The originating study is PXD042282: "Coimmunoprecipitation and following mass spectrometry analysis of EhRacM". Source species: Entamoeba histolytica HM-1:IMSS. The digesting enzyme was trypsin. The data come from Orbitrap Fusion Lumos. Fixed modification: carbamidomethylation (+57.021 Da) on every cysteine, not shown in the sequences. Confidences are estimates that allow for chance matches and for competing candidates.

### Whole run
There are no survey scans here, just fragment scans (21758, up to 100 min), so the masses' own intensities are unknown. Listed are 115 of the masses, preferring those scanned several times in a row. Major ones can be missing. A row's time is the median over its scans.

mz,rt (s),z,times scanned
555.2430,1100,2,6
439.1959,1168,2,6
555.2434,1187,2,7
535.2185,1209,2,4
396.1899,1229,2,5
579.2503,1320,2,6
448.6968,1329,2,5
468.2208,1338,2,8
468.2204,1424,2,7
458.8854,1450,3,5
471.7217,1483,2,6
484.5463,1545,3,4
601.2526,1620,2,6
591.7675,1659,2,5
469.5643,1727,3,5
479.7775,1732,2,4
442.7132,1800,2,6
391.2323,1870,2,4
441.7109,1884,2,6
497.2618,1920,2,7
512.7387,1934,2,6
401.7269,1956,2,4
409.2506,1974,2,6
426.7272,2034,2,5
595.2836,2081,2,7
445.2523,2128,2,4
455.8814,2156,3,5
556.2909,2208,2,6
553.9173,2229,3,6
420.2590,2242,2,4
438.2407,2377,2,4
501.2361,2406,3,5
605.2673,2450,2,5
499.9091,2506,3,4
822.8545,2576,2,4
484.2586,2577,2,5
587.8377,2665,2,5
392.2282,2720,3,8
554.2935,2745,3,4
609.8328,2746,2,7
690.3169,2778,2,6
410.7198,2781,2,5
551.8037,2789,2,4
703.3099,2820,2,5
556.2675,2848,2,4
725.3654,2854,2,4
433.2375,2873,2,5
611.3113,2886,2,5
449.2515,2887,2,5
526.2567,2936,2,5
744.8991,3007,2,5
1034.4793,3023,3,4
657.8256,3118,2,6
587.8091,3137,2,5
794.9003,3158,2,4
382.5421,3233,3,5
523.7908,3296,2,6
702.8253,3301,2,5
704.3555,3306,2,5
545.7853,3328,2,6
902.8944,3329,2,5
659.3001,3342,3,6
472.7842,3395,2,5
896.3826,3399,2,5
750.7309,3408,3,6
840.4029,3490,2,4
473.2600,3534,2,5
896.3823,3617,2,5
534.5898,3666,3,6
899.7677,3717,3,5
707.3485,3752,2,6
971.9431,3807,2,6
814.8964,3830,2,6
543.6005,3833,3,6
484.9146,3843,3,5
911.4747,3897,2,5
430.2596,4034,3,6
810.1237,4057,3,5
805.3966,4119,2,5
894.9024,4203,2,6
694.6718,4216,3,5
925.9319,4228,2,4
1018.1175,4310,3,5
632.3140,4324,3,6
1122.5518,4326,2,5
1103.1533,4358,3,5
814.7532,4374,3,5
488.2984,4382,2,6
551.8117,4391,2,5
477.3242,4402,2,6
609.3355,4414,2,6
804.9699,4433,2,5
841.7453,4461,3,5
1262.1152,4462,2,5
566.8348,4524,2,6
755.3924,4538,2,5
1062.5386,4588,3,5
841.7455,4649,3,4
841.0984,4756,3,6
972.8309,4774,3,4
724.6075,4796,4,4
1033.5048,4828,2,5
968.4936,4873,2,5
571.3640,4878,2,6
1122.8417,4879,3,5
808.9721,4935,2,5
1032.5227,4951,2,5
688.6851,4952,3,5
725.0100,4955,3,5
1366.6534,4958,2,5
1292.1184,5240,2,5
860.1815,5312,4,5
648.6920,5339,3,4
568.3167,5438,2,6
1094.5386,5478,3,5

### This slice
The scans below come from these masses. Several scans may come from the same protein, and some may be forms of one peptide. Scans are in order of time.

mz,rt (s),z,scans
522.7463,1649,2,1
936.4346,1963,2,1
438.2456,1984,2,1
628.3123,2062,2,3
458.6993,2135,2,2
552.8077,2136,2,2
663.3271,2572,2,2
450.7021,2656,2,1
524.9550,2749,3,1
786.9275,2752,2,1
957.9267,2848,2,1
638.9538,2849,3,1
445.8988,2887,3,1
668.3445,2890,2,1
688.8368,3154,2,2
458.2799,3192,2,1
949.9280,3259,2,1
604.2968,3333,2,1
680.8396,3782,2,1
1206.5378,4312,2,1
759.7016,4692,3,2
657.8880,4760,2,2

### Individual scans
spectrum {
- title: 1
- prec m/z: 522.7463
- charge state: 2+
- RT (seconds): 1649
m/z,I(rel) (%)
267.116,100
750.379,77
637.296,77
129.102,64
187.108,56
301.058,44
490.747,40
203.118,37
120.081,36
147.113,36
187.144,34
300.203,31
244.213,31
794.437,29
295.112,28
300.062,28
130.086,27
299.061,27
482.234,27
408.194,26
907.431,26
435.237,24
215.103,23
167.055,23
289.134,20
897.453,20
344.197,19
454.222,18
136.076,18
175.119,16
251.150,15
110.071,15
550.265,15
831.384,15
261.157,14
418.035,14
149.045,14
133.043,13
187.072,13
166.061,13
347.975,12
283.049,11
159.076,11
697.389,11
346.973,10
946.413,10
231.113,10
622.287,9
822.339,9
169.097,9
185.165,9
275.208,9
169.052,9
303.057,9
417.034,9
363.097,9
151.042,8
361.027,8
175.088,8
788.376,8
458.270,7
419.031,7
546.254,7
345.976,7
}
Interpreted peaks: 147.113 is y1 +K | 275.208 is y2 +K | 435.237 is y3 +C | 550.265 is y4 +D | 637.296 is y5 +S | 750.379 is y6 +L | 897.453 is y7 +F | 295.112 is b2 +M(+15.99)F | 408.194 is b3 +L | 129.102 is y1-H2O | 130.086 is y1-NH3 | 231.113 is b2-CH4SO | 344.197 is b3-CH4SO | 546.254 is b5-CH4SO | 267.116 is a2 | 490.747 is prec-CH4SO++ | 363.097 is int SDC | 120.081 is imm(F) | 133.043 is imm(C(cam))
Assignment: M(+15.99)FLSDCKK, 99%
Protein: proton-translocating NAD(P)(+) transhydrogenase (EHI_014030, A0A8U0WPM4)

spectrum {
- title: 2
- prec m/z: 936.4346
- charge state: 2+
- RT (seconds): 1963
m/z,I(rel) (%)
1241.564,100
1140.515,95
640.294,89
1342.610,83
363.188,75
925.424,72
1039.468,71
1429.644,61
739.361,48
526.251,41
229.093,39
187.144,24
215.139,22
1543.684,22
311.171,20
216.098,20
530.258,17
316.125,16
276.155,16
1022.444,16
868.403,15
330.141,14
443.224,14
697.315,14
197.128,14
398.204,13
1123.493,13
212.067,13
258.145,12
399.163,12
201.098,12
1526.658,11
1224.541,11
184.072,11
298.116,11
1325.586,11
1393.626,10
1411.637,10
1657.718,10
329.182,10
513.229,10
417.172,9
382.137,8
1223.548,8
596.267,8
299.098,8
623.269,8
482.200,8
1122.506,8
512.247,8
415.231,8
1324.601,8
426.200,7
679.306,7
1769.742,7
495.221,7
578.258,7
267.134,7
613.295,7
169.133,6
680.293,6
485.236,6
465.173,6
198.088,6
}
Interpreted peaks: 276.155 is y2 +EK | 363.188 is y3 +S | 526.251 is y4 +Y | 640.294 is y5 +N | 739.361 is y6 +V | 868.403 is y7 +E | 925.424 is y8 +G | 1039.468 is y9 +N | 1140.515 is y10 +T | 1241.564 is y11 +T | 1342.610 is y12 +T | 1429.644 is y13 +S | 1543.684 is y14 +N | 1657.718 is y15 +N | 215.139 is b2 +LT | 329.182 is b3 +N | 443.224 is b4 +N | 530.258 is b5 +S | 258.145 is y2-H2O | 623.269 is y5-NH3 | 1022.444 is y9-NH3 | 1122.506 is y10-H2O | 1123.493 is y10-NH3 | 1223.548 is y11-H2O | 1224.541 is y11-NH3 | 1324.601 is y12-H2O | 1325.586 is y12-NH3 | 1411.637 is y13-H2O | 1526.658 is y14-NH3 | 197.128 is b2-H2O | 311.171 is b3-H2O | 426.200 is b4-NH3 | 512.247 is b5-H2O | 513.229 is b5-NH3 | 613.295 is b6-H2O | 187.144 is a2 | 415.231 is a4 | 198.088 is int TN-H2O | 201.098 is int NN-CO | 216.098 is int TN | 229.093 is int NN | 298.116 is int NNS-H2O | 316.125 is int NNS | 330.141 is int TNN | 417.172 is int TNNS
Assignment: LTNNSTTTNGEVNYSEK, 99%
Protein: proton-translocating NAD(P)(+) transhydrogenase (EHI_014030, A0A8U0WPM4)

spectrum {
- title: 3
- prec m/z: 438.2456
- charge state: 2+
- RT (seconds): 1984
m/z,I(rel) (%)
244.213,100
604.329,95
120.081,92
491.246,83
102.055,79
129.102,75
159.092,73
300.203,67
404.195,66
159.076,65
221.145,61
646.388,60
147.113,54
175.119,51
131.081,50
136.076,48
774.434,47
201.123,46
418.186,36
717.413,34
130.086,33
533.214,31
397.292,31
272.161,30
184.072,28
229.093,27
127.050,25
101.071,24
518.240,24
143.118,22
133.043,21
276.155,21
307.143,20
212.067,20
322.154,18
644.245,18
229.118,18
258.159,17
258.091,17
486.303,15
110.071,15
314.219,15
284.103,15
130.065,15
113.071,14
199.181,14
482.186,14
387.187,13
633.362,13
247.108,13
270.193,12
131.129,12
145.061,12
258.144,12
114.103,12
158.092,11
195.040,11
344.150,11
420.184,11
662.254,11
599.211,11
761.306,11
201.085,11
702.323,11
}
Interpreted peaks: 147.113 is y1 +K | 276.155 is y2 +E | 491.246 is y4 +SQ | 604.329 is y5 +L | 717.413 is y6 +L | 774.434 is y7 +G | 159.076 is b2 +TG | 272.161 is b3 +L | 129.102 is y1-H2O | 130.086 is y1-NH3 | 258.144 is y2-H2O | 387.187 is y3-NH3 | 131.081 is a2 | 101.071 is imm(Q) | 102.055 is imm(E)
Assignment: TGLLSQEK, 99%
Protein: proton-translocating NAD(P)(+) transhydrogenase (EHI_014030, A0A8U0WPM4)

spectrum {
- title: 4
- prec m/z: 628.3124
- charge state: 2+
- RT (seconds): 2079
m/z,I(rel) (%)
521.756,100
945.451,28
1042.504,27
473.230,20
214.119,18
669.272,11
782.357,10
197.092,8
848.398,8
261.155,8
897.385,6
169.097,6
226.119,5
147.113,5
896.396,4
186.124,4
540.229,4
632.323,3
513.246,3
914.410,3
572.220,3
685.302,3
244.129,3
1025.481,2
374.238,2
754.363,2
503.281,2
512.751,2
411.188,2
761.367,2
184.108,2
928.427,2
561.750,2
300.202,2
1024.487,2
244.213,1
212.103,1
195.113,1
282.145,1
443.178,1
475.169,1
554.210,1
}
Interpreted peaks: 147.113 is y1 +K | 261.155 is y2 +N | 374.238 is y3 +I | 503.281 is y4 +E | 632.323 is y5 +E | 761.367 is y6 +E | 848.398 is y7 +S | 945.451 is y8 +P | 473.230 is y8++ | 1042.504 is y9 +P | 521.756 is y9++ | 214.119 is b2 +VN | 244.129 is y2-NH3 | 928.427 is y8-NH3 | 1024.487 is y9-H2O | 1025.481 is y9-NH3 | 512.751 is y9-H2O++ | 513.246 is y9-NH3++ | 197.092 is b2-NH3 | 186.124 is a2 | 184.108 is int NP-CO | 195.113 is int PP | 212.103 is int NP | 282.145 is int PPS | 411.188 is int PPSE | 443.178 is int PSEE | 475.169 is int SEEE | 540.229 is int PPSEE | 572.220 is int PSEEE | 669.272 is int PPSEEE | 685.302 is int PSEEEI
Assignment: VNPPSEEEINK, 99%
Protein: proton-translocating NAD(P)(+) transhydrogenase (EHI_014030, A0A8U0WPM4)

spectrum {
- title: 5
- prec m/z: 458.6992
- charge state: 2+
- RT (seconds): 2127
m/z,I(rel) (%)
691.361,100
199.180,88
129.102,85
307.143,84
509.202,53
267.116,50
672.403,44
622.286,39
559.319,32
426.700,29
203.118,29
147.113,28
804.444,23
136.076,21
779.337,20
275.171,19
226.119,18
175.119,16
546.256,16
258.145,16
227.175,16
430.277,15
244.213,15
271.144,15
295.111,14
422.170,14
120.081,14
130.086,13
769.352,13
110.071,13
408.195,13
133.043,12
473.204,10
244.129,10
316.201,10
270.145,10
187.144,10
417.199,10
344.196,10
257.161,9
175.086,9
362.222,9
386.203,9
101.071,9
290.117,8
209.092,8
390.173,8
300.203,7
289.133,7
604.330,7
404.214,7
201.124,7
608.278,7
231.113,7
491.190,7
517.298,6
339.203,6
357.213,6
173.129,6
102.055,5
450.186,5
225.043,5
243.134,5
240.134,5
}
Relative to scan 1, the neutral mass is about 128.09 Da lighter. Shared peaks include scan 1's b2, b3 and y1. Shifted by that mass: scan 1's y3 to 307.143 (y2 here), y4 to 422.170 (y3 here), y5 to 509.202 (y4 here), y6 to 622.286 (y5 here), y7 to 769.352 (y6 here).
Interpreted peaks: 147.113 is y1 +K | 307.143 is y2 +C | 422.170 is y3 +D | 509.202 is y4 +S | 622.286 is y5 +L | 769.352 is y6 +F | 295.111 is b2 +M(+15.99)F | 408.195 is b3 +L | 129.102 is y1-H2O | 130.086 is y1-NH3 | 289.133 is y2-H2O | 290.117 is y2-NH3 | 491.190 is y4-H2O | 231.113 is b2-CH4SO | 344.196 is b3-CH4SO | 546.256 is b5-CH4SO | 267.116 is a2 | 426.700 is prec-CH4SO++ | 450.186 is prec-NH3++ | 120.081 is imm(F) | 133.043 is imm(C(cam))
Assignment: M(+15.99)FLSDCK, 99%
Protein: proton-translocating NAD(P)(+) transhydrogenase (EHI_014030, A0A8U0WPM4)
Further peaks fit a co-eluting peptide: IISSLEQK (2+), giving 227.175 is b2 | 275.171 is y2 | 404.214 is y3 | 517.298 is y4 | 604.330 is y5 | 691.361 is y6 | 804.444 is y7

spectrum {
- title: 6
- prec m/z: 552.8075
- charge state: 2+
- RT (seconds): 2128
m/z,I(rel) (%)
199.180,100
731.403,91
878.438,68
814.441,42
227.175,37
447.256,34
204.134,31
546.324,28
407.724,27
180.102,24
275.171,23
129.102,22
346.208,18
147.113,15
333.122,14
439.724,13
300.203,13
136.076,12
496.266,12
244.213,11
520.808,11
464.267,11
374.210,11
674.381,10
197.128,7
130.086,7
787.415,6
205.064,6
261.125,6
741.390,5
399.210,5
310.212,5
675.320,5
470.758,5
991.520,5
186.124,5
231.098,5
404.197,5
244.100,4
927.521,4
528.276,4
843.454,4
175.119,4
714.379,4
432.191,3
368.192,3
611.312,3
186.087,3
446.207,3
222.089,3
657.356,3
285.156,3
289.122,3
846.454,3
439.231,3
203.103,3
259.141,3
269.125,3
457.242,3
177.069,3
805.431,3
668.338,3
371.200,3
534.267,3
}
Interpreted peaks: 147.113 is y1 +K | 204.134 is y2 +G | 275.171 is y3 +A | 346.208 is y4 +A | 447.256 is y5 +T | 546.324 is y6 +V | 674.381 is y7 +Q | 731.403 is y8 +G | 878.438 is y9 +M(+15.99) | 439.724 is y9++ | 991.520 is y10 +L | 496.266 is y10++ | 227.175 is b2 +LL | 374.210 is b3 +M(+15.99) | 129.102 is y1-H2O | 130.086 is y1-NH3 | 186.124 is y2-H2O | 657.356 is y7-NH3 | 714.379 is y8-NH3 | 814.441 is y9-CH4SO | 407.724 is y9-CH4SO++ | 927.521 is y10-CH4SO | 464.267 is y10-CH4SO++ | 310.212 is b3-CH4SO | 741.390 is b7-H2O | 199.180 is a2 | 520.808 is prec-CH4SO++ | 177.069 is int M(+15.99)G-CO | 186.087 is int GQ | 205.064 is int M(+15.99)G | 261.125 is int LM(+15.99) | 285.156 is int GQV | 333.122 is int M(+15.99)GQ | 432.191 is int M(+15.99)GQV | 446.207 is int LM(+15.99)GQ
Assignment: LLM(+15.99)GQVTAAGK, 99%
Protein: proton-translocating NAD(P)(+) transhydrogenase (EHI_014030, A0A8U0WPM4)

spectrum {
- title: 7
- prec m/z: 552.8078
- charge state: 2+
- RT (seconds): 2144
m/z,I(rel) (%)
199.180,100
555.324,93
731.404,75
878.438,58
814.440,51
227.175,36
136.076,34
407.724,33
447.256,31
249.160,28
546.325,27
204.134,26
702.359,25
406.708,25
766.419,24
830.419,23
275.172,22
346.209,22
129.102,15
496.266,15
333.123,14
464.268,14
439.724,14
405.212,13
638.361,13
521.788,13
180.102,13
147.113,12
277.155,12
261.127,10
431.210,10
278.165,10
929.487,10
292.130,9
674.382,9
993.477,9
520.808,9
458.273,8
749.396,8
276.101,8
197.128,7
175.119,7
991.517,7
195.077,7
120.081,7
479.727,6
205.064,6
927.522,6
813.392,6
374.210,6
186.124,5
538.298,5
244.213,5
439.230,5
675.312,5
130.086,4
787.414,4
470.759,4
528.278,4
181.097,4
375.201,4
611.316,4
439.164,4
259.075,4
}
Same precursor as scan 6 and at about the same time. Shared peaks include scan 6's y5, y6, y7, y8, y9, y9++, y10 and y10++.
Interpreted peaks: 147.113 is y1 +K | 204.134 is y2 +G | 275.172 is y3 +A | 346.209 is y4 +A | 447.256 is y5 +T | 546.325 is y6 +V | 674.382 is y7 +Q | 731.404 is y8 +G | 878.438 is y9 +M(+15.99) | 439.724 is y9++ | 991.517 is y10 +L | 496.266 is y10++ | 227.175 is b2 +LL | 374.210 is b3 +M(+15.99) | 129.102 is y1-H2O | 130.086 is y1-NH3 | 186.124 is y2-H2O | 814.440 is y9-CH4SO | 407.724 is y9-CH4SO++ | 431.210 is y9-NH3++ | 927.522 is y10-CH4SO | 464.268 is y10-CH4SO++ | 199.180 is a2 | 520.808 is prec-CH4SO++ | 205.064 is int M(+15.99)G | 261.127 is int LM(+15.99) | 333.123 is int M(+15.99)GQ
Assignment: LLM(+15.99)GQVTAAGK, 99%
Protein: proton-translocating NAD(P)(+) transhydrogenase (EHI_014030, A0A8U0WPM4)

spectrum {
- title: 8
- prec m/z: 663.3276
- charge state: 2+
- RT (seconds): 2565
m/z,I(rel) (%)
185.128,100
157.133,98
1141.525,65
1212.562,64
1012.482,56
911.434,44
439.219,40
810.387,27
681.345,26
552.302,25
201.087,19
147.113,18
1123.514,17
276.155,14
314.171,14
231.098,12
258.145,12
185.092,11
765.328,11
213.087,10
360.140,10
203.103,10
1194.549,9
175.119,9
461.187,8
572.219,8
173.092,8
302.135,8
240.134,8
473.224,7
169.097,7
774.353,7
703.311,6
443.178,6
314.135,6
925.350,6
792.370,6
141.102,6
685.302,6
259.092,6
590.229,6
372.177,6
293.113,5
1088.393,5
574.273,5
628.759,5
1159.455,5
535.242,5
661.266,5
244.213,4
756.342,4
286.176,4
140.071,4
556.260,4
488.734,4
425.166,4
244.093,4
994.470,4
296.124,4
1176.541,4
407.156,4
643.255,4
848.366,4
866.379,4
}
Interpreted peaks: 147.113 is y1 +K | 276.155 is y2 +E | 439.219 is y3 +Y | 552.302 is y4 +L | 681.345 is y5 +E | 810.387 is y6 +E | 911.434 is y7 +T | 1012.482 is y8 +T | 1141.525 is y9 +E | 1212.562 is y10 +A | 185.128 is b2 +IA | 314.171 is b3 +E | 774.353 is b7 | 258.145 is y2-H2O | 792.370 is y6-H2O | 994.470 is y8-H2O | 1123.514 is y9-H2O | 1194.549 is y10-H2O | 756.342 is b7-H2O | 157.133 is a2 | 286.176 is a3 | 173.092 is int AE-CO | 185.092 is int TT-H2O | 201.087 is int AE | 203.103 is int TT | 213.087 is int ET-H2O | 231.098 is int ET | 259.092 is int EE | 293.113 is int YE | 302.135 is int AET | 360.140 is int TEE | 372.177 is int EEL | 461.187 is int ETTE | 473.224 is int TEEL | 535.242 is int EELY
Assignment: IAETTEELYEK, 99%
Protein: proton-translocating NAD(P)(+) transhydrogenase (EHI_014030, A0A8U0WPM4)

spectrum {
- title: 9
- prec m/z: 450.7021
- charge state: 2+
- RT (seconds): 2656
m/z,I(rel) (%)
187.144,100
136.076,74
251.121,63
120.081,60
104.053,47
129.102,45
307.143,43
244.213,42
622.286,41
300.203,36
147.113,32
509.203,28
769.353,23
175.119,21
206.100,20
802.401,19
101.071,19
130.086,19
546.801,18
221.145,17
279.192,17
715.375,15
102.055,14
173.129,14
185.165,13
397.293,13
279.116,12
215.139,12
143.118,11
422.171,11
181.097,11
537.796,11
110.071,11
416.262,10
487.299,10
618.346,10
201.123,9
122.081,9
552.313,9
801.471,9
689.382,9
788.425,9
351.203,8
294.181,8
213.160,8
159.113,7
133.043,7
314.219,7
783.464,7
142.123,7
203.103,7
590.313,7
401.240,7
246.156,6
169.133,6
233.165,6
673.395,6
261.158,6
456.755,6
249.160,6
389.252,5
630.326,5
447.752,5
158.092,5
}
Against scan 5, this peptide measures about 15.99 Da lighter. Recurring here: that scan's y1, y2, y3, y4, y5 and y6. Moved by the same mass: scan 5's b2 to 279.116.
Interpreted peaks: 147.113 is y1 +K | 307.143 is y2 +C | 422.171 is y3 +D | 509.203 is y4 +S | 622.286 is y5 +L | 769.353 is y6 +F | 279.116 is b2 +MF | 129.102 is y1-H2O | 130.086 is y1-NH3 | 251.121 is a2 | 104.053 is imm(M) | 120.081 is imm(F) | 133.043 is imm(C(cam))
Assignment: MFLSDCK, 99%
Protein: proton-translocating NAD(P)(+) transhydrogenase (EHI_014030, A0A8U0WPM4)

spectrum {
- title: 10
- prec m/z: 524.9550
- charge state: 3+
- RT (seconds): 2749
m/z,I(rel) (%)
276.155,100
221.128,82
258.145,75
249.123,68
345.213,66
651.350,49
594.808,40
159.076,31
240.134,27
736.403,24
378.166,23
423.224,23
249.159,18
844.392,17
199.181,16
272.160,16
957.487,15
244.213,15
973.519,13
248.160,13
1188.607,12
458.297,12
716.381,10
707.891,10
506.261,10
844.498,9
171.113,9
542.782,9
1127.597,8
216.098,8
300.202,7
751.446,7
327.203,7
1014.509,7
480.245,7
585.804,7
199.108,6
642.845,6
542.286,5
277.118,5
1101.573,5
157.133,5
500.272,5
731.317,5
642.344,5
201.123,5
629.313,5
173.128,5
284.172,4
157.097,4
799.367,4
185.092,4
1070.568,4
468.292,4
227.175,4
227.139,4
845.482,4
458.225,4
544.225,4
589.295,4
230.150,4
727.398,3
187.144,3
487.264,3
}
Against scan 3, this peptide measures about 697.37 Da heavier. The peaks in common include scan 3's b2 and b3. Moved by the same mass: scan 3's y2 to 973.519 (y8 here), y4 to 1188.607 (y10 here).
Interpreted peaks: 248.160 is y2 +TK | 345.213 is y3 +P | 458.297 is y4 +I | 716.381 is y6 +EE | 973.519 is y8 +EK | 487.264 is y8++ | 1101.573 is y9 +Q | 1188.607 is y10 +S | 594.808 is y10++ | 651.350 is y11++ +L | 707.891 is y12++ +L | 736.403 is y13++ +G | 159.076 is b2 +TG | 272.160 is b3 +L | 230.150 is y2-H2O | 327.203 is y3-H2O | 542.286 is y9-H2O++ | 542.782 is y9-NH3++ | 585.804 is y10-H2O++ | 642.344 is y11-H2O++ | 727.398 is y13-H2O++ | 458.225 is int LSQE | 500.272 is int KEEI | 642.845 is y11-H2O++ iso1
Assignment: TGLLSQEKEEIPTK, 99%
Protein: proton-translocating NAD(P)(+) transhydrogenase (EHI_014030, A0A8U0WPM4)

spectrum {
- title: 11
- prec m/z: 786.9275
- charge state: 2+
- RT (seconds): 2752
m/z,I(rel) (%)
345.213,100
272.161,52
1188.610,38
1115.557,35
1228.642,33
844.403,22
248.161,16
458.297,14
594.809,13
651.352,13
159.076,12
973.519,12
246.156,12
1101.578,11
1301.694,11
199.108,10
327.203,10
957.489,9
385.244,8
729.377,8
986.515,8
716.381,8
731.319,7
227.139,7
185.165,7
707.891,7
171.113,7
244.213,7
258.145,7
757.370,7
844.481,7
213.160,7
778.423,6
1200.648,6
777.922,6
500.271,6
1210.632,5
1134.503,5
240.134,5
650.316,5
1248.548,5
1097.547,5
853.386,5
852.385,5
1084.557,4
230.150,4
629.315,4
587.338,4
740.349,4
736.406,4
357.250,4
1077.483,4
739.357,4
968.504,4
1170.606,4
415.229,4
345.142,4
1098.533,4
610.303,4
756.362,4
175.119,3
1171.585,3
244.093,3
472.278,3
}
Same neutral mass as scan 10, in a different charge state and at about the same time. The peaks in common include that scan's y6, y8, y9, y10, y10++, y11++, y12++ and y13++.
Interpreted peaks: 248.161 is y2 +TK | 345.213 is y3 +P | 458.297 is y4 +I | 587.338 is y5 +E | 716.381 is y6 +E | 844.481 is y7 +K | 973.519 is y8 +E | 1101.578 is y9 +Q | 1188.610 is y10 +S | 594.809 is y10++ | 1301.694 is y11 +L | 651.352 is y11++ | 707.891 is y12++ +L | 736.406 is y13++ +G | 159.076 is b2 +TG | 272.161 is b3 +L | 385.244 is b4 +L | 472.278 is b5 +S | 729.377 is b7 +QE | 986.515 is b9 +KE | 1115.557 is b10 +E | 1228.642 is b11 +I | 230.150 is y2-H2O | 327.203 is y3-H2O | 1084.557 is y9-NH3 | 1170.606 is y10-H2O | 1171.585 is y10-NH3 | 968.504 is b9-H2O | 1097.547 is b10-H2O | 1098.533 is b10-NH3 | 1210.632 is b11-H2O | 357.250 is a4 | 1200.648 is a11 | 777.922 is prec-H2O++ | 171.113 is int GL | 199.108 is int PT | 240.134 is int EK-H2O | 258.145 is int EK | 345.142 is int SQE | 500.271 is int KEEI | 778.423 is prec-H2O++ iso1
Assignment: TGLLSQEKEEIPTK, 99%
Protein: proton-translocating NAD(P)(+) transhydrogenase (EHI_014030, A0A8U0WPM4)
Further peaks fit a co-eluting peptide: VIINGPENSPYEGGK (2+), giving 213.160 is b2 | 650.316 is y6 | 1077.483 is y10 | 1134.503 is y11 | 1248.548 is y12

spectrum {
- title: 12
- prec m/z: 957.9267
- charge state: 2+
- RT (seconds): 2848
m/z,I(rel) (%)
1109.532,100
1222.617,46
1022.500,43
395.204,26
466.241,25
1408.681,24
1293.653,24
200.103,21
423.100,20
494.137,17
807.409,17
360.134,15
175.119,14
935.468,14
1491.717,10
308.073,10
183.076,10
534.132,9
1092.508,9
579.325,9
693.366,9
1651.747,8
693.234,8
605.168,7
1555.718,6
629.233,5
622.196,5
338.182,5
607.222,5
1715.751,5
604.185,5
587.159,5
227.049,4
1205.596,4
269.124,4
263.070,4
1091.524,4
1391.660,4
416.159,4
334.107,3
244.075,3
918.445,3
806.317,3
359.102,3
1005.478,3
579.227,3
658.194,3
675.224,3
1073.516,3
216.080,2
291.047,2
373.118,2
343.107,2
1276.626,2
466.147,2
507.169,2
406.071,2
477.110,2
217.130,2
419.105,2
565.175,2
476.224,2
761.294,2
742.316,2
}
Interpreted peaks: 175.119 is y1 +R | 338.182 is y2 +Y | 395.204 is y3 +G | 466.241 is y4 +A | 579.325 is y5 +L | 693.366 is y6 +N | 807.409 is y7 +N | 935.468 is y8 +Q | 1022.500 is y9 +S | 1109.532 is y10 +S | 1222.617 is y11 +L | 1293.653 is y12 +A | 1408.681 is y13 +D | 1555.718 is y14 +M(+15.99) | 1715.751 is y15 +C | 200.103 is b2 +AQ | 360.134 is b3 +C | 507.169 is b4 +M(+15.99) | 622.196 is b5 +D | 693.234 is b6 +A | 806.317 is b7 +L | 918.445 is y8-NH3 | 1005.478 is y9-NH3 | 1091.524 is y10-H2O | 1092.508 is y10-NH3 | 1205.596 is y11-NH3 | 1276.626 is y12-NH3 | 1391.660 is y13-NH3 | 1491.717 is y14-CH4SO | 1651.747 is y15-CH4SO | 183.076 is b2-NH3 | 343.107 is b3-NH3 | 604.185 is b5-H2O | 605.168 is b5-NH3 | 629.233 is b6-CH4SO | 675.224 is b6-H2O | 742.316 is b7-CH4SO | 263.070 is int M(+15.99)D | 308.073 is int CM(+15.99) | 334.107 is int M(+15.99)DA | 423.100 is int CM(+15.99)D | 494.137 is int CM(+15.99)DA
Assignment: AQCM(+15.99)DALSSQNNLAGYR, 99%
Protein: proton-translocating NAD(P)(+) transhydrogenase (EHI_014030, A0A8U0WPM4)

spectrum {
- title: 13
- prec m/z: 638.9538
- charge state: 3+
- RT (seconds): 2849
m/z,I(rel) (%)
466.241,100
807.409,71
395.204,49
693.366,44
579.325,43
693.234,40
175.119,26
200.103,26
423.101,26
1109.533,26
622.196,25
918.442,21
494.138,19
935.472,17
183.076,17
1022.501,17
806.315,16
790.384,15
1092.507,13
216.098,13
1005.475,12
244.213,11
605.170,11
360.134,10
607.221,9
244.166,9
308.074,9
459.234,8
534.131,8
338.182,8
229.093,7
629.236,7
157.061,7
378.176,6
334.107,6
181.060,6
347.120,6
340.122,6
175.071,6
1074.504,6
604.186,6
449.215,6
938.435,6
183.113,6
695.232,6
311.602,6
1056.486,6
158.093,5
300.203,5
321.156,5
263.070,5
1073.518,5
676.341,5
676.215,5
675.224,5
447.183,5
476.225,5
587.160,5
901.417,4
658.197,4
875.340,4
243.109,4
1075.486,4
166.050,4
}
The same neutral mass as scan 12, in a different charge state and at about the same time. Recurring here: that scan's y3, y4, y5, y6, y7, y8, y9 and y10.
Interpreted peaks: 175.119 is y1 +R | 338.182 is y2 +Y | 395.204 is y3 +G | 466.241 is y4 +A | 579.325 is y5 +L | 693.366 is y6 +N | 807.409 is y7 +N | 935.472 is y8 +Q | 1022.501 is y9 +S | 1109.533 is y10 +S | 200.103 is b2 +AQ | 360.134 is b3 +C | 622.196 is b5 +M(+15.99)D | 693.234 is b6 +A | 806.315 is b7 +L | 158.093 is y1-NH3 | 321.156 is y2-NH3 | 378.176 is y3-NH3 | 449.215 is y4-NH3 | 676.341 is y6-NH3 | 790.384 is y7-NH3 | 918.442 is y8-NH3 | 1005.475 is y9-NH3 | 1092.507 is y10-NH3 | 183.076 is b2-NH3 | 604.186 is b5-H2O | 605.170 is b5-NH3 | 629.236 is b6-CH4SO | 675.224 is b6-H2O | 875.340 is b8-H2O | 157.061 is int SS-H2O | 175.071 is int SS | 216.098 is int SQ | 229.093 is int NN | 243.109 is int QN | 263.070 is int M(+15.99)D | 308.074 is int CM(+15.99) | 334.107 is int M(+15.99)DA | 423.101 is int CM(+15.99)D | 494.138 is int CM(+15.99)DA
Assignment: AQCM(+15.99)DALSSQNNLAGYR, 99%
Protein: proton-translocating NAD(P)(+) transhydrogenase (EHI_014030, A0A8U0WPM4)

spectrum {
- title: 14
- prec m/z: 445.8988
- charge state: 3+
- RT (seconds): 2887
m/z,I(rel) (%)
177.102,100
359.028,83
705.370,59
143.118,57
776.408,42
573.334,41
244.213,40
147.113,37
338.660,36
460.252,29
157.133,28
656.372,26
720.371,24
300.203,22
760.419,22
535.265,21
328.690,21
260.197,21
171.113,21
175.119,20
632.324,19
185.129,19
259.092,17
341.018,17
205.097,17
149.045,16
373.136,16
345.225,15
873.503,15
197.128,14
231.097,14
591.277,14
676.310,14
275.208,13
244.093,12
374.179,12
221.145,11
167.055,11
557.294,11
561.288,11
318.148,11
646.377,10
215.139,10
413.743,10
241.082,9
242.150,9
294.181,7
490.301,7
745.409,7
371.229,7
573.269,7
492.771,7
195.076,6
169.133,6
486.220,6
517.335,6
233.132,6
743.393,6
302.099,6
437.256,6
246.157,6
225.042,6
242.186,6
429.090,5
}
Interpreted peaks: 147.113 is y1 +K | 275.208 is y2 +K | 517.335 is y4 +EI | 646.377 is y5 +E | 760.419 is y6 +N | 873.503 is y7 +L | 437.256 is y7++ | 205.097 is b2 +GF | 743.393 is y6-NH3 | 492.771 is y8-H2O++ | 557.294 is y9-H2O++ | 177.102 is a2 | 371.229 is int EIK | 373.136 is int NEE | 486.220 is int EELN
Assignment: GFEELNEEIKK, 99%
Protein: proton-translocating NAD(P)(+) transhydrogenase (EHI_014030, A0A8U0WPM4)

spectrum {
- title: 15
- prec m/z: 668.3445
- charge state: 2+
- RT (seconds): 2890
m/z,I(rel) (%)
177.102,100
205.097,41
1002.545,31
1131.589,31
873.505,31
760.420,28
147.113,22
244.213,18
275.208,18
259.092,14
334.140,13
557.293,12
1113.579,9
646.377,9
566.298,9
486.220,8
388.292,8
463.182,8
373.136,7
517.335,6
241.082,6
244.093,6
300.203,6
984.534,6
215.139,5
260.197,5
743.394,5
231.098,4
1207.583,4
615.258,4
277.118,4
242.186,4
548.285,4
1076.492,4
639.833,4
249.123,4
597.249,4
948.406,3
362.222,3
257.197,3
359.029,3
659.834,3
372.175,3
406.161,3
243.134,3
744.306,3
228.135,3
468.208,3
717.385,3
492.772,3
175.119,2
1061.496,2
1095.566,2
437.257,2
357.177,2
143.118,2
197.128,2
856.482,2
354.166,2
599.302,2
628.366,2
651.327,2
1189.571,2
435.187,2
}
Same neutral mass as scan 14, at another charge and at about the same time. The peaks in common include that scan's b2, y1, y2, y4, y5, y6, y7 and y7++.
Interpreted peaks: 147.113 is y1 +K | 275.208 is y2 +K | 388.292 is y3 +I | 517.335 is y4 +E | 646.377 is y5 +E | 760.420 is y6 +N | 873.505 is y7 +L | 437.257 is y7++ | 1002.545 is y8 +E | 1131.589 is y9 +E | 566.298 is y9++ | 639.833 is y10++ +F | 205.097 is b2 +GF | 334.140 is b3 +E | 463.182 is b4 +E | 1189.571 is b10 | 257.197 is y2-H2O | 628.366 is y5-H2O | 743.394 is y6-NH3 | 856.482 is y7-NH3 | 984.534 is y8-H2O | 492.772 is y8-H2O++ | 1113.579 is y9-H2O | 557.293 is y9-H2O++ | 177.102 is a2 | 435.187 is a4 | 659.834 is prec-NH3++ | 215.139 is int EL-CO | 228.135 is int LN | 231.098 is int EE-CO | 241.082 is int EE-H2O | 242.186 is int IK | 243.134 is int EL | 244.093 is int NE | 249.123 is int FE-CO | 259.092 is int EE | 277.118 is int FE | 354.166 is int EEL-H2O | 357.177 is int ELN | 372.175 is int EEL | 373.136 is int NEE | 406.161 is int FEE | 486.220 is int EELN
Assignment: GFEELNEEIKK, 99%
Protein: proton-translocating NAD(P)(+) transhydrogenase (EHI_014030, A0A8U0WPM4)

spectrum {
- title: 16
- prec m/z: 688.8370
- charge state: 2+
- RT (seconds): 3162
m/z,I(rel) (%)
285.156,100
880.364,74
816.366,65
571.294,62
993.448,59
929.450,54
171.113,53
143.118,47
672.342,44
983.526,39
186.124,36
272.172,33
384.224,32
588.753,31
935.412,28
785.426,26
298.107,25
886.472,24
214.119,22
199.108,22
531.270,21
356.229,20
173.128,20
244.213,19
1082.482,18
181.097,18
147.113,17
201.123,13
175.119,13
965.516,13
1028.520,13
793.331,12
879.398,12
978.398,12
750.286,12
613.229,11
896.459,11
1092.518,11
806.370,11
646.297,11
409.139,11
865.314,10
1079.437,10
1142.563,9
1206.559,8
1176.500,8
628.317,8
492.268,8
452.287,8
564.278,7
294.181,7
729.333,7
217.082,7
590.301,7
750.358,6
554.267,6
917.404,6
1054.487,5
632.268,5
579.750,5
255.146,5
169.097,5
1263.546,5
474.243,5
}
Interpreted peaks: 175.119 is y1 +R | 272.172 is y2 +P | 531.270 is y4 +CV | 646.297 is y5 +D | 793.331 is y6 +M(+15.99) | 880.364 is y7 +S | 993.448 is y8 +I | 1092.518 is y9 +V | 1206.559 is y10 +N | 171.113 is b2 +GI | 285.156 is b3 +N | 384.224 is b4 +V | 255.146 is y2-NH3 | 729.333 is y6-CH4SO | 816.366 is y7-CH4SO | 929.450 is y8-CH4SO | 1028.520 is y9-CH4SO | 1142.563 is y10-CH4SO | 143.118 is a2 | 356.229 is a4
Assignment: GINVISM(+15.99)DCVPR, 99%
Protein: proton-translocating NAD(P)(+) transhydrogenase (EHI_014030, A0A8U0WPM4)

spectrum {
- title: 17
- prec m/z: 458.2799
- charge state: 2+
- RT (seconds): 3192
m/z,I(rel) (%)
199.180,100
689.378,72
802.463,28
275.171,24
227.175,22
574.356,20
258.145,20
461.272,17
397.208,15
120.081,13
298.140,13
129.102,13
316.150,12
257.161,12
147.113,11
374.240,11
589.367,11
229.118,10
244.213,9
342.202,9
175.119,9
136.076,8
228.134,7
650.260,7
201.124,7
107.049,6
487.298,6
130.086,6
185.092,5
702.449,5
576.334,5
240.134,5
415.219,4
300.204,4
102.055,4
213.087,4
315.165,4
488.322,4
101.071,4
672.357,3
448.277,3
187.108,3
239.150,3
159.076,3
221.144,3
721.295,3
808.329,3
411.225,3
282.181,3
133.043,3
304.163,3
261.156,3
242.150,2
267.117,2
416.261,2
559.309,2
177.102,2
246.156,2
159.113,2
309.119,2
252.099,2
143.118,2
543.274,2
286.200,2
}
Interpreted peaks: 147.113 is y1 +K | 275.171 is y2 +Q | 374.240 is y3 +V | 461.272 is y4 +S | 574.356 is y5 +L | 689.378 is y6 +D | 802.463 is y7 +L | 227.175 is b2 +LL | 342.202 is b3 +D | 129.102 is y1-H2O | 130.086 is y1-NH3 | 257.161 is y2-H2O | 258.145 is y2-NH3 | 672.357 is y6-NH3 | 199.180 is a2 | 159.113 is int SV-CO | 187.108 is int SV | 201.124 is int LS | 228.134 is int VQ | 229.118 is int LD | 298.140 is int DLS-H2O | 315.165 is int SVQ | 316.150 is int DLS | 415.219 is int DLSV | 101.071 is imm(Q)
Assignment: LLDLSVQK, 99%
Protein: proton-translocating NAD(P)(+) transhydrogenase (EHI_014030, A0A8U0WPM4)

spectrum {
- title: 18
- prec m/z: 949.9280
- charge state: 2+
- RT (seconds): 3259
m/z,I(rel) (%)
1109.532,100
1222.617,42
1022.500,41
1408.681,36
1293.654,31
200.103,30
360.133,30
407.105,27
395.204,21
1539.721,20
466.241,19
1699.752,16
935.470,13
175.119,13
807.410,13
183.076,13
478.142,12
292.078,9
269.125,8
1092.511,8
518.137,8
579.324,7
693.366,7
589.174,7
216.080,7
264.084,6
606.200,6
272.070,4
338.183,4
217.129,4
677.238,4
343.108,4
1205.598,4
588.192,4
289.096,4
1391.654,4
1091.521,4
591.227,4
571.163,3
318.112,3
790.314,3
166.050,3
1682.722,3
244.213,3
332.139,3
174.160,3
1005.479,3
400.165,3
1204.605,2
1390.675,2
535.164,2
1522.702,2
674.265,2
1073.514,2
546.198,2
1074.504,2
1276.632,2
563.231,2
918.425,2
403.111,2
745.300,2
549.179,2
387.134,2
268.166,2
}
Against scan 12, this peptide measures about 16.00 Da lighter. Shared peaks include that scan's y6, y7, y8, y9, y10, y11, y12 and y13. Moved by the same mass: that scan's b5 to 606.200, b6 to 677.238, y14 to 1539.721, y15 to 1699.752.
Interpreted peaks: 175.119 is y1 +R | 338.183 is y2 +Y | 395.204 is y3 +G | 466.241 is y4 +A | 579.324 is y5 +L | 693.366 is y6 +N | 807.410 is y7 +N | 935.470 is y8 +Q | 1022.500 is y9 +S | 1109.532 is y10 +S | 1222.617 is y11 +L | 1293.654 is y12 +A | 1408.681 is y13 +D | 1539.721 is y14 +M | 1699.752 is y15 +C | 200.103 is b2 +AQ | 360.133 is b3 +C | 606.200 is b5 +MD | 677.238 is b6 +A | 1005.479 is y9-NH3 | 1091.521 is y10-H2O | 1092.511 is y10-NH3 | 1204.605 is y11-H2O | 1205.598 is y11-NH3 | 1276.632 is y12-NH3 | 1390.675 is y13-H2O | 1391.654 is y13-NH3 | 1522.702 is y14-NH3 | 1682.722 is y15-NH3 | 183.076 is b2-NH3 | 343.108 is b3-NH3 | 588.192 is b5-H2O | 589.174 is b5-NH3 | 332.139 is a3 | 264.084 is int CM-CO | 289.096 is int QC | 292.078 is int CM | 318.112 is int MDA | 407.105 is int CMD | 478.142 is int CMDA | 535.164 is int QCMD
Assignment: AQCMDALSSQNNLAGYR, 99%
Protein: proton-translocating NAD(P)(+) transhydrogenase (EHI_014030, A0A8U0WPM4)

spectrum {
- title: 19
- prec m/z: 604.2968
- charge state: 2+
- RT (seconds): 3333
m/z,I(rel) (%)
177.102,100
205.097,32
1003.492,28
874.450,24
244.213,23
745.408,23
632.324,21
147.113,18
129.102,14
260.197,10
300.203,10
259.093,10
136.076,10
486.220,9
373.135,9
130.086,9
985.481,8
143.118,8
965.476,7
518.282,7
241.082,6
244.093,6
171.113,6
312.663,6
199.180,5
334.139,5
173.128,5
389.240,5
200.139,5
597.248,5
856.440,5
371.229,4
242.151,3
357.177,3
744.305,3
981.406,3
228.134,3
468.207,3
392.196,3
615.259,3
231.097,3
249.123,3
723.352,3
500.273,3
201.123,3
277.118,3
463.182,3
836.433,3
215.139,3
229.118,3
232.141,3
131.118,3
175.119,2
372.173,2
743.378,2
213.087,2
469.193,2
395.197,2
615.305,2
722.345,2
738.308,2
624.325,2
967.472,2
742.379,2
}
Relative to scan 15, this peptide measures about 128.10 Da lighter. Shared peaks include that scan's b2, b3, b4 and y1. Shifted by that mass: that scan's y3 to 260.197 (y2 here), y4 to 389.240 (y3 here), y5 to 518.282 (y4 here), y6 to 632.324 (y5 here), y7 to 745.408 (y6 here).
Interpreted peaks: 147.113 is y1 +K | 260.197 is y2 +I | 389.240 is y3 +E | 518.282 is y4 +E | 632.324 is y5 +N | 745.408 is y6 +L | 874.450 is y7 +E | 1003.492 is y8 +E | 205.097 is b2 +GF | 334.139 is b3 +E | 463.182 is b4 +E | 129.102 is y1-H2O | 130.086 is y1-NH3 | 371.229 is y3-H2O | 500.273 is y4-H2O | 856.440 is y7-H2O | 985.481 is y8-H2O | 177.102 is a2 | 200.139 is int LN-CO | 228.134 is int LN | 231.097 is int EE-CO | 241.082 is int EE-H2O | 244.093 is int NE | 249.123 is int FE-CO | 259.093 is int EE | 277.118 is int FE | 357.177 is int ELN | 372.173 is int EEL | 373.135 is int NEE | 486.220 is int EELN
Assignment: GFEELNEEIK, 99%
Protein: proton-translocating NAD(P)(+) transhydrogenase (EHI_014030, A0A8U0WPM4)

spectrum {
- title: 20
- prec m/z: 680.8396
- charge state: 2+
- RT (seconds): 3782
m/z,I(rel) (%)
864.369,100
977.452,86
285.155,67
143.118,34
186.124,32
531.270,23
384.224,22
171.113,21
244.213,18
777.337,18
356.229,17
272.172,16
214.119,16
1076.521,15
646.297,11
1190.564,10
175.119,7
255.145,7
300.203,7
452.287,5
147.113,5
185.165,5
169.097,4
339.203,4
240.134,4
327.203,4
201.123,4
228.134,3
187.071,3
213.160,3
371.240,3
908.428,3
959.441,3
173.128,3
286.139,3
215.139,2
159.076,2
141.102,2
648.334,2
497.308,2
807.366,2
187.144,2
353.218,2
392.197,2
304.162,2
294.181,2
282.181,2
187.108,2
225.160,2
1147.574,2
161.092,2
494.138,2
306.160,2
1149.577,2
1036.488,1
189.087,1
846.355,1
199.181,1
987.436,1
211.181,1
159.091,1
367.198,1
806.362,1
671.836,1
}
Against scan 16, the neutral mass is about 15.99 Da lighter. Shared peaks include scan 16's b2, b3, b4, y1, y2, y4 and y5. Moved by the same mass: scan 16's y6 to 777.337, y7 to 864.369, y8 to 977.452, y9 to 1076.521, y10 to 1190.564.
Interpreted peaks: 175.119 is y1 +R | 272.172 is y2 +P | 371.240 is y3 +V | 531.270 is y4 +C | 646.297 is y5 +D | 777.337 is y6 +M | 864.369 is y7 +S | 977.452 is y8 +I | 1076.521 is y9 +V | 1190.564 is y10 +N | 171.113 is b2 +GI | 285.155 is b3 +N | 384.224 is b4 +V | 497.308 is b5 +I | 255.145 is y2-NH3 | 846.355 is y7-H2O | 959.441 is y8-H2O | 367.198 is b4-NH3 | 143.118 is a2 | 356.229 is a4 | 671.836 is prec-H2O++ | 173.128 is int IS-CO | 185.165 is int VI-CO | 186.124 is int NV-CO | 201.123 is int IS | 213.160 is int VI | 214.119 is int NV | 228.134 is int IN | 327.203 is int INV | 494.138 is int SMDC
Assignment: GINVISMDCVPR, 99%
Protein: proton-translocating NAD(P)(+) transhydrogenase (EHI_014030, A0A8U0WPM4)

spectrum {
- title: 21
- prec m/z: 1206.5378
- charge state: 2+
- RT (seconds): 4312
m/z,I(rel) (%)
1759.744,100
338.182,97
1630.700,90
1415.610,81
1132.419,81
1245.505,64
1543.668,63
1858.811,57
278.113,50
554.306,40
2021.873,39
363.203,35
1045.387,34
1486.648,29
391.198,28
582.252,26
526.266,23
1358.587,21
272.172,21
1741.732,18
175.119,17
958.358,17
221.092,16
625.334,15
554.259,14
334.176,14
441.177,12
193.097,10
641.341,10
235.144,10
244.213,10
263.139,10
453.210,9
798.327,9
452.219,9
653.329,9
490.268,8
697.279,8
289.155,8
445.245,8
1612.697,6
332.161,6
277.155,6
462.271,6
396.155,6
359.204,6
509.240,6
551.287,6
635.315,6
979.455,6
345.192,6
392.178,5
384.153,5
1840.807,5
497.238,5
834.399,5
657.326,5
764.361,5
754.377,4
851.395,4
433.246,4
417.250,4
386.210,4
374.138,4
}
Interpreted peaks: 175.119 is y1 +R | 338.182 is y2 +Y | 453.210 is y3 +D | 582.252 is y4 +E | 697.279 is y5 +D | 798.327 is y6 +T | 958.358 is y7 +C | 1045.387 is y8 +S | 1132.419 is y9 +S | 1245.505 is y10 +L | 1358.587 is y11 +L | 1415.610 is y12 +G | 1486.648 is y13 +A | 1543.668 is y14 +G | 1630.700 is y15 +S | 1759.744 is y16 +E | 1858.811 is y17 +V | 2021.873 is y18 +Y | 221.092 is b2 +GY | 278.113 is b3 +G | 391.198 is b4 +I | 554.259 is b5 +Y | 653.329 is b6 +V | 1612.697 is y15-H2O | 1741.732 is y16-H2O | 1840.807 is y17-H2O | 635.315 is b6-H2O | 764.361 is b7-H2O | 851.395 is b8-H2O | 979.455 is b10-H2O | 193.097 is a2 | 363.203 is a4 | 526.266 is a5 | 625.334 is a6 | 235.144 is int YV-CO | 263.139 is int YV | 277.155 is int IY | 334.176 is int YGI | 433.246 is int GIYV | 497.238 is int YGIY
Assignment: GYGIYVESGAGLLSSCTDEDYR, 99%
Protein: proton-translocating NAD(P)(+) transhydrogenase (EHI_014030, A0A8U0WPM4)

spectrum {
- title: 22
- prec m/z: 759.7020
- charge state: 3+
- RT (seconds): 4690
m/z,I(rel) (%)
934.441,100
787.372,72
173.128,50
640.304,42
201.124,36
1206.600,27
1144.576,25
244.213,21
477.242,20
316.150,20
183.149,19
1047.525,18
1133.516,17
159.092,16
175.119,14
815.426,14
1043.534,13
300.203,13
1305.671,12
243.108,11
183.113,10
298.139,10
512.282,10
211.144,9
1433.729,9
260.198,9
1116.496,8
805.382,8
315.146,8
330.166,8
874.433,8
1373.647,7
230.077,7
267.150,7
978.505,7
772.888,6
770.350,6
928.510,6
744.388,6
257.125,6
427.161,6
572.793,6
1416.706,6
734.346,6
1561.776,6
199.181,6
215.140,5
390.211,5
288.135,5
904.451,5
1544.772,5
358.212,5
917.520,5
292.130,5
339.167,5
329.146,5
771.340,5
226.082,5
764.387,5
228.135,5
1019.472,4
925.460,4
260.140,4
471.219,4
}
Interpreted peaks: 175.119 is y1 +R | 390.211 is y3 +NT | 477.242 is y4 +S | 640.304 is y5 +Y | 787.372 is y6 +F | 934.441 is y7 +F | 1047.525 is y8 +L | 1144.576 is y9 +P | 572.793 is y9++ | 1373.647 is y11 +DN | 201.124 is b2 +SL | 734.346 is b7 | 805.382 is b8 +A | 904.451 is b9 +V | 1019.472 is b10 +D | 1133.516 is b11 +N | 770.350 is y6-NH3 | 183.113 is b2-H2O | 298.139 is b3-NH3 | 1116.496 is b11-NH3 | 173.128 is a2 | 183.149 is int PL-CO | 211.144 is int PL | 228.135 is int LN | 230.077 is int DN | 243.108 is int NQ | 292.130 is int GYA | 329.146 is int VDN | 358.212 is int PLF
Assignment: SLNQGYAAVDNPLFFYSNTR, 99%
Protein: proton-translocating NAD(P)(+) transhydrogenase (EHI_014030, A0A8U0WPM4)

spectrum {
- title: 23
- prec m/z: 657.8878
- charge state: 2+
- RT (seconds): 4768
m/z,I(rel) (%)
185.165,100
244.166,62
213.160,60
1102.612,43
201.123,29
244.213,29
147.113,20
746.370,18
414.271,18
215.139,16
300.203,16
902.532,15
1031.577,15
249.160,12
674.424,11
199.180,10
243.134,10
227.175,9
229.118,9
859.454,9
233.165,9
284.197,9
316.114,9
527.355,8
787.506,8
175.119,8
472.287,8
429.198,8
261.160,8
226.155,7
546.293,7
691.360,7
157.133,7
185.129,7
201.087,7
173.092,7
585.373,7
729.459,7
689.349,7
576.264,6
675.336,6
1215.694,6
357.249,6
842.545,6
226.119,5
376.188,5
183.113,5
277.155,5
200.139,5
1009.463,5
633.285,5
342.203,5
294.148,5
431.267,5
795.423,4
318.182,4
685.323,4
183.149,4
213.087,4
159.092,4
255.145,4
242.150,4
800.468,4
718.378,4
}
Interpreted peaks: 147.113 is y1 +K | 244.166 is y2 +P | 357.249 is y3 +I | 414.271 is y4 +G | 527.355 is y5 +I | 674.424 is y6 +F | 787.506 is y7 +L | 902.532 is y8 +D | 1031.577 is y9 +E | 1102.612 is y10 +A | 1215.694 is y11 +L | 213.160 is b2 +VL | 284.197 is b3 +A | 226.155 is y2-H2O | 185.165 is a2 | 157.133 is int LA-CO | 173.092 is int AE-CO | 185.129 is int LA | 201.087 is int AE | 201.123 is int DL-CO | 229.118 is int DL | 233.165 is int LF-CO | 261.160 is int LF | 316.114 is int AED | 318.182 is int FIG | 376.188 is int DLF | 429.198 is int LAED | 431.267 is int LFIG
Assignment: VLAEDLFIGIPK, 99%
Protein: proton-translocating NAD(P)(+) transhydrogenase (EHI_014030, A0A8U0WPM4)

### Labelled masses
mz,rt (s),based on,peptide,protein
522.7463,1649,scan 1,M(+15.99)FLSDCKK,proton-translocating NAD(P)(+) transhydrogenase (A0A8U0WPM4)
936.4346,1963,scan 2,LTNNSTTTNGEVNYSEK,proton-translocating NAD(P)(+) transhydrogenase (A0A8U0WPM4)
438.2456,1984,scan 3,TGLLSQEK,proton-translocating NAD(P)(+) transhydrogenase (A0A8U0WPM4)
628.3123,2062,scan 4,VNPPSEEEINK,proton-translocating NAD(P)(+) transhydrogenase (A0A8U0WPM4)
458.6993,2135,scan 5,M(+15.99)FLSDCK,proton-translocating NAD(P)(+) transhydrogenase (A0A8U0WPM4)
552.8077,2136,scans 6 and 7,LLM(+15.99)GQVTAAGK,proton-translocating NAD(P)(+) transhydrogenase (A0A8U0WPM4)
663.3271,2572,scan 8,IAETTEELYEK,proton-translocating NAD(P)(+) transhydrogenase (A0A8U0WPM4)
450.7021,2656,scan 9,MFLSDCK,proton-translocating NAD(P)(+) transhydrogenase (A0A8U0WPM4)
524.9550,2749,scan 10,TGLLSQEKEEIPTK,proton-translocating NAD(P)(+) transhydrogenase (A0A8U0WPM4)
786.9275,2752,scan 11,TGLLSQEKEEIPTK,proton-translocating NAD(P)(+) transhydrogenase (A0A8U0WPM4)
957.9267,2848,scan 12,AQCM(+15.99)DALSSQNNLAGYR,proton-translocating NAD(P)(+) transhydrogenase (A0A8U0WPM4)
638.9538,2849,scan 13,AQCM(+15.99)DALSSQNNLAGYR,proton-translocating NAD(P)(+) transhydrogenase (A0A8U0WPM4)
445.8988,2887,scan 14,GFEELNEEIKK,proton-translocating NAD(P)(+) transhydrogenase (A0A8U0WPM4)
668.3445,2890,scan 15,GFEELNEEIKK,proton-translocating NAD(P)(+) transhydrogenase (A0A8U0WPM4)
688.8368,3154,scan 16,GINVISM(+15.99)DCVPR,proton-translocating NAD(P)(+) transhydrogenase (A0A8U0WPM4)
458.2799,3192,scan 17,LLDLSVQK,proton-translocating NAD(P)(+) transhydrogenase (A0A8U0WPM4)
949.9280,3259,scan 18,AQCMDALSSQNNLAGYR,proton-translocating NAD(P)(+) transhydrogenase (A0A8U0WPM4)
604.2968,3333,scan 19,GFEELNEEIK,proton-translocating NAD(P)(+) transhydrogenase (A0A8U0WPM4)
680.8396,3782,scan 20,GINVISMDCVPR,proton-translocating NAD(P)(+) transhydrogenase (A0A8U0WPM4)
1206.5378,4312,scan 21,GYGIYVESGAGLLSSCTDEDYR,proton-translocating NAD(P)(+) transhydrogenase (A0A8U0WPM4)
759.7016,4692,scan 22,SLNQGYAAVDNPLFFYSNTR,proton-translocating NAD(P)(+) transhydrogenase (A0A8U0WPM4)
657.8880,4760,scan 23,VLAEDLFIGIPK,proton-translocating NAD(P)(+) transhydrogenase (A0A8U0WPM4)

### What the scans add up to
- Scans 1, 2, 3, 4, 5, 6, 7, 8, 9, 10, 11, 12, 13, 14, 15, 16, 17, 18, 19, 20, 21, 22 and 23: 16 peptides of proton-translocating NAD(P)(+) transhydrogenase (EHI_014030, A0A8U0WPM4). These scans cover residues 490-571, 593-614, 620-630, 637-647, 666-685, 689-705 and 717-727 of its 1083 residues.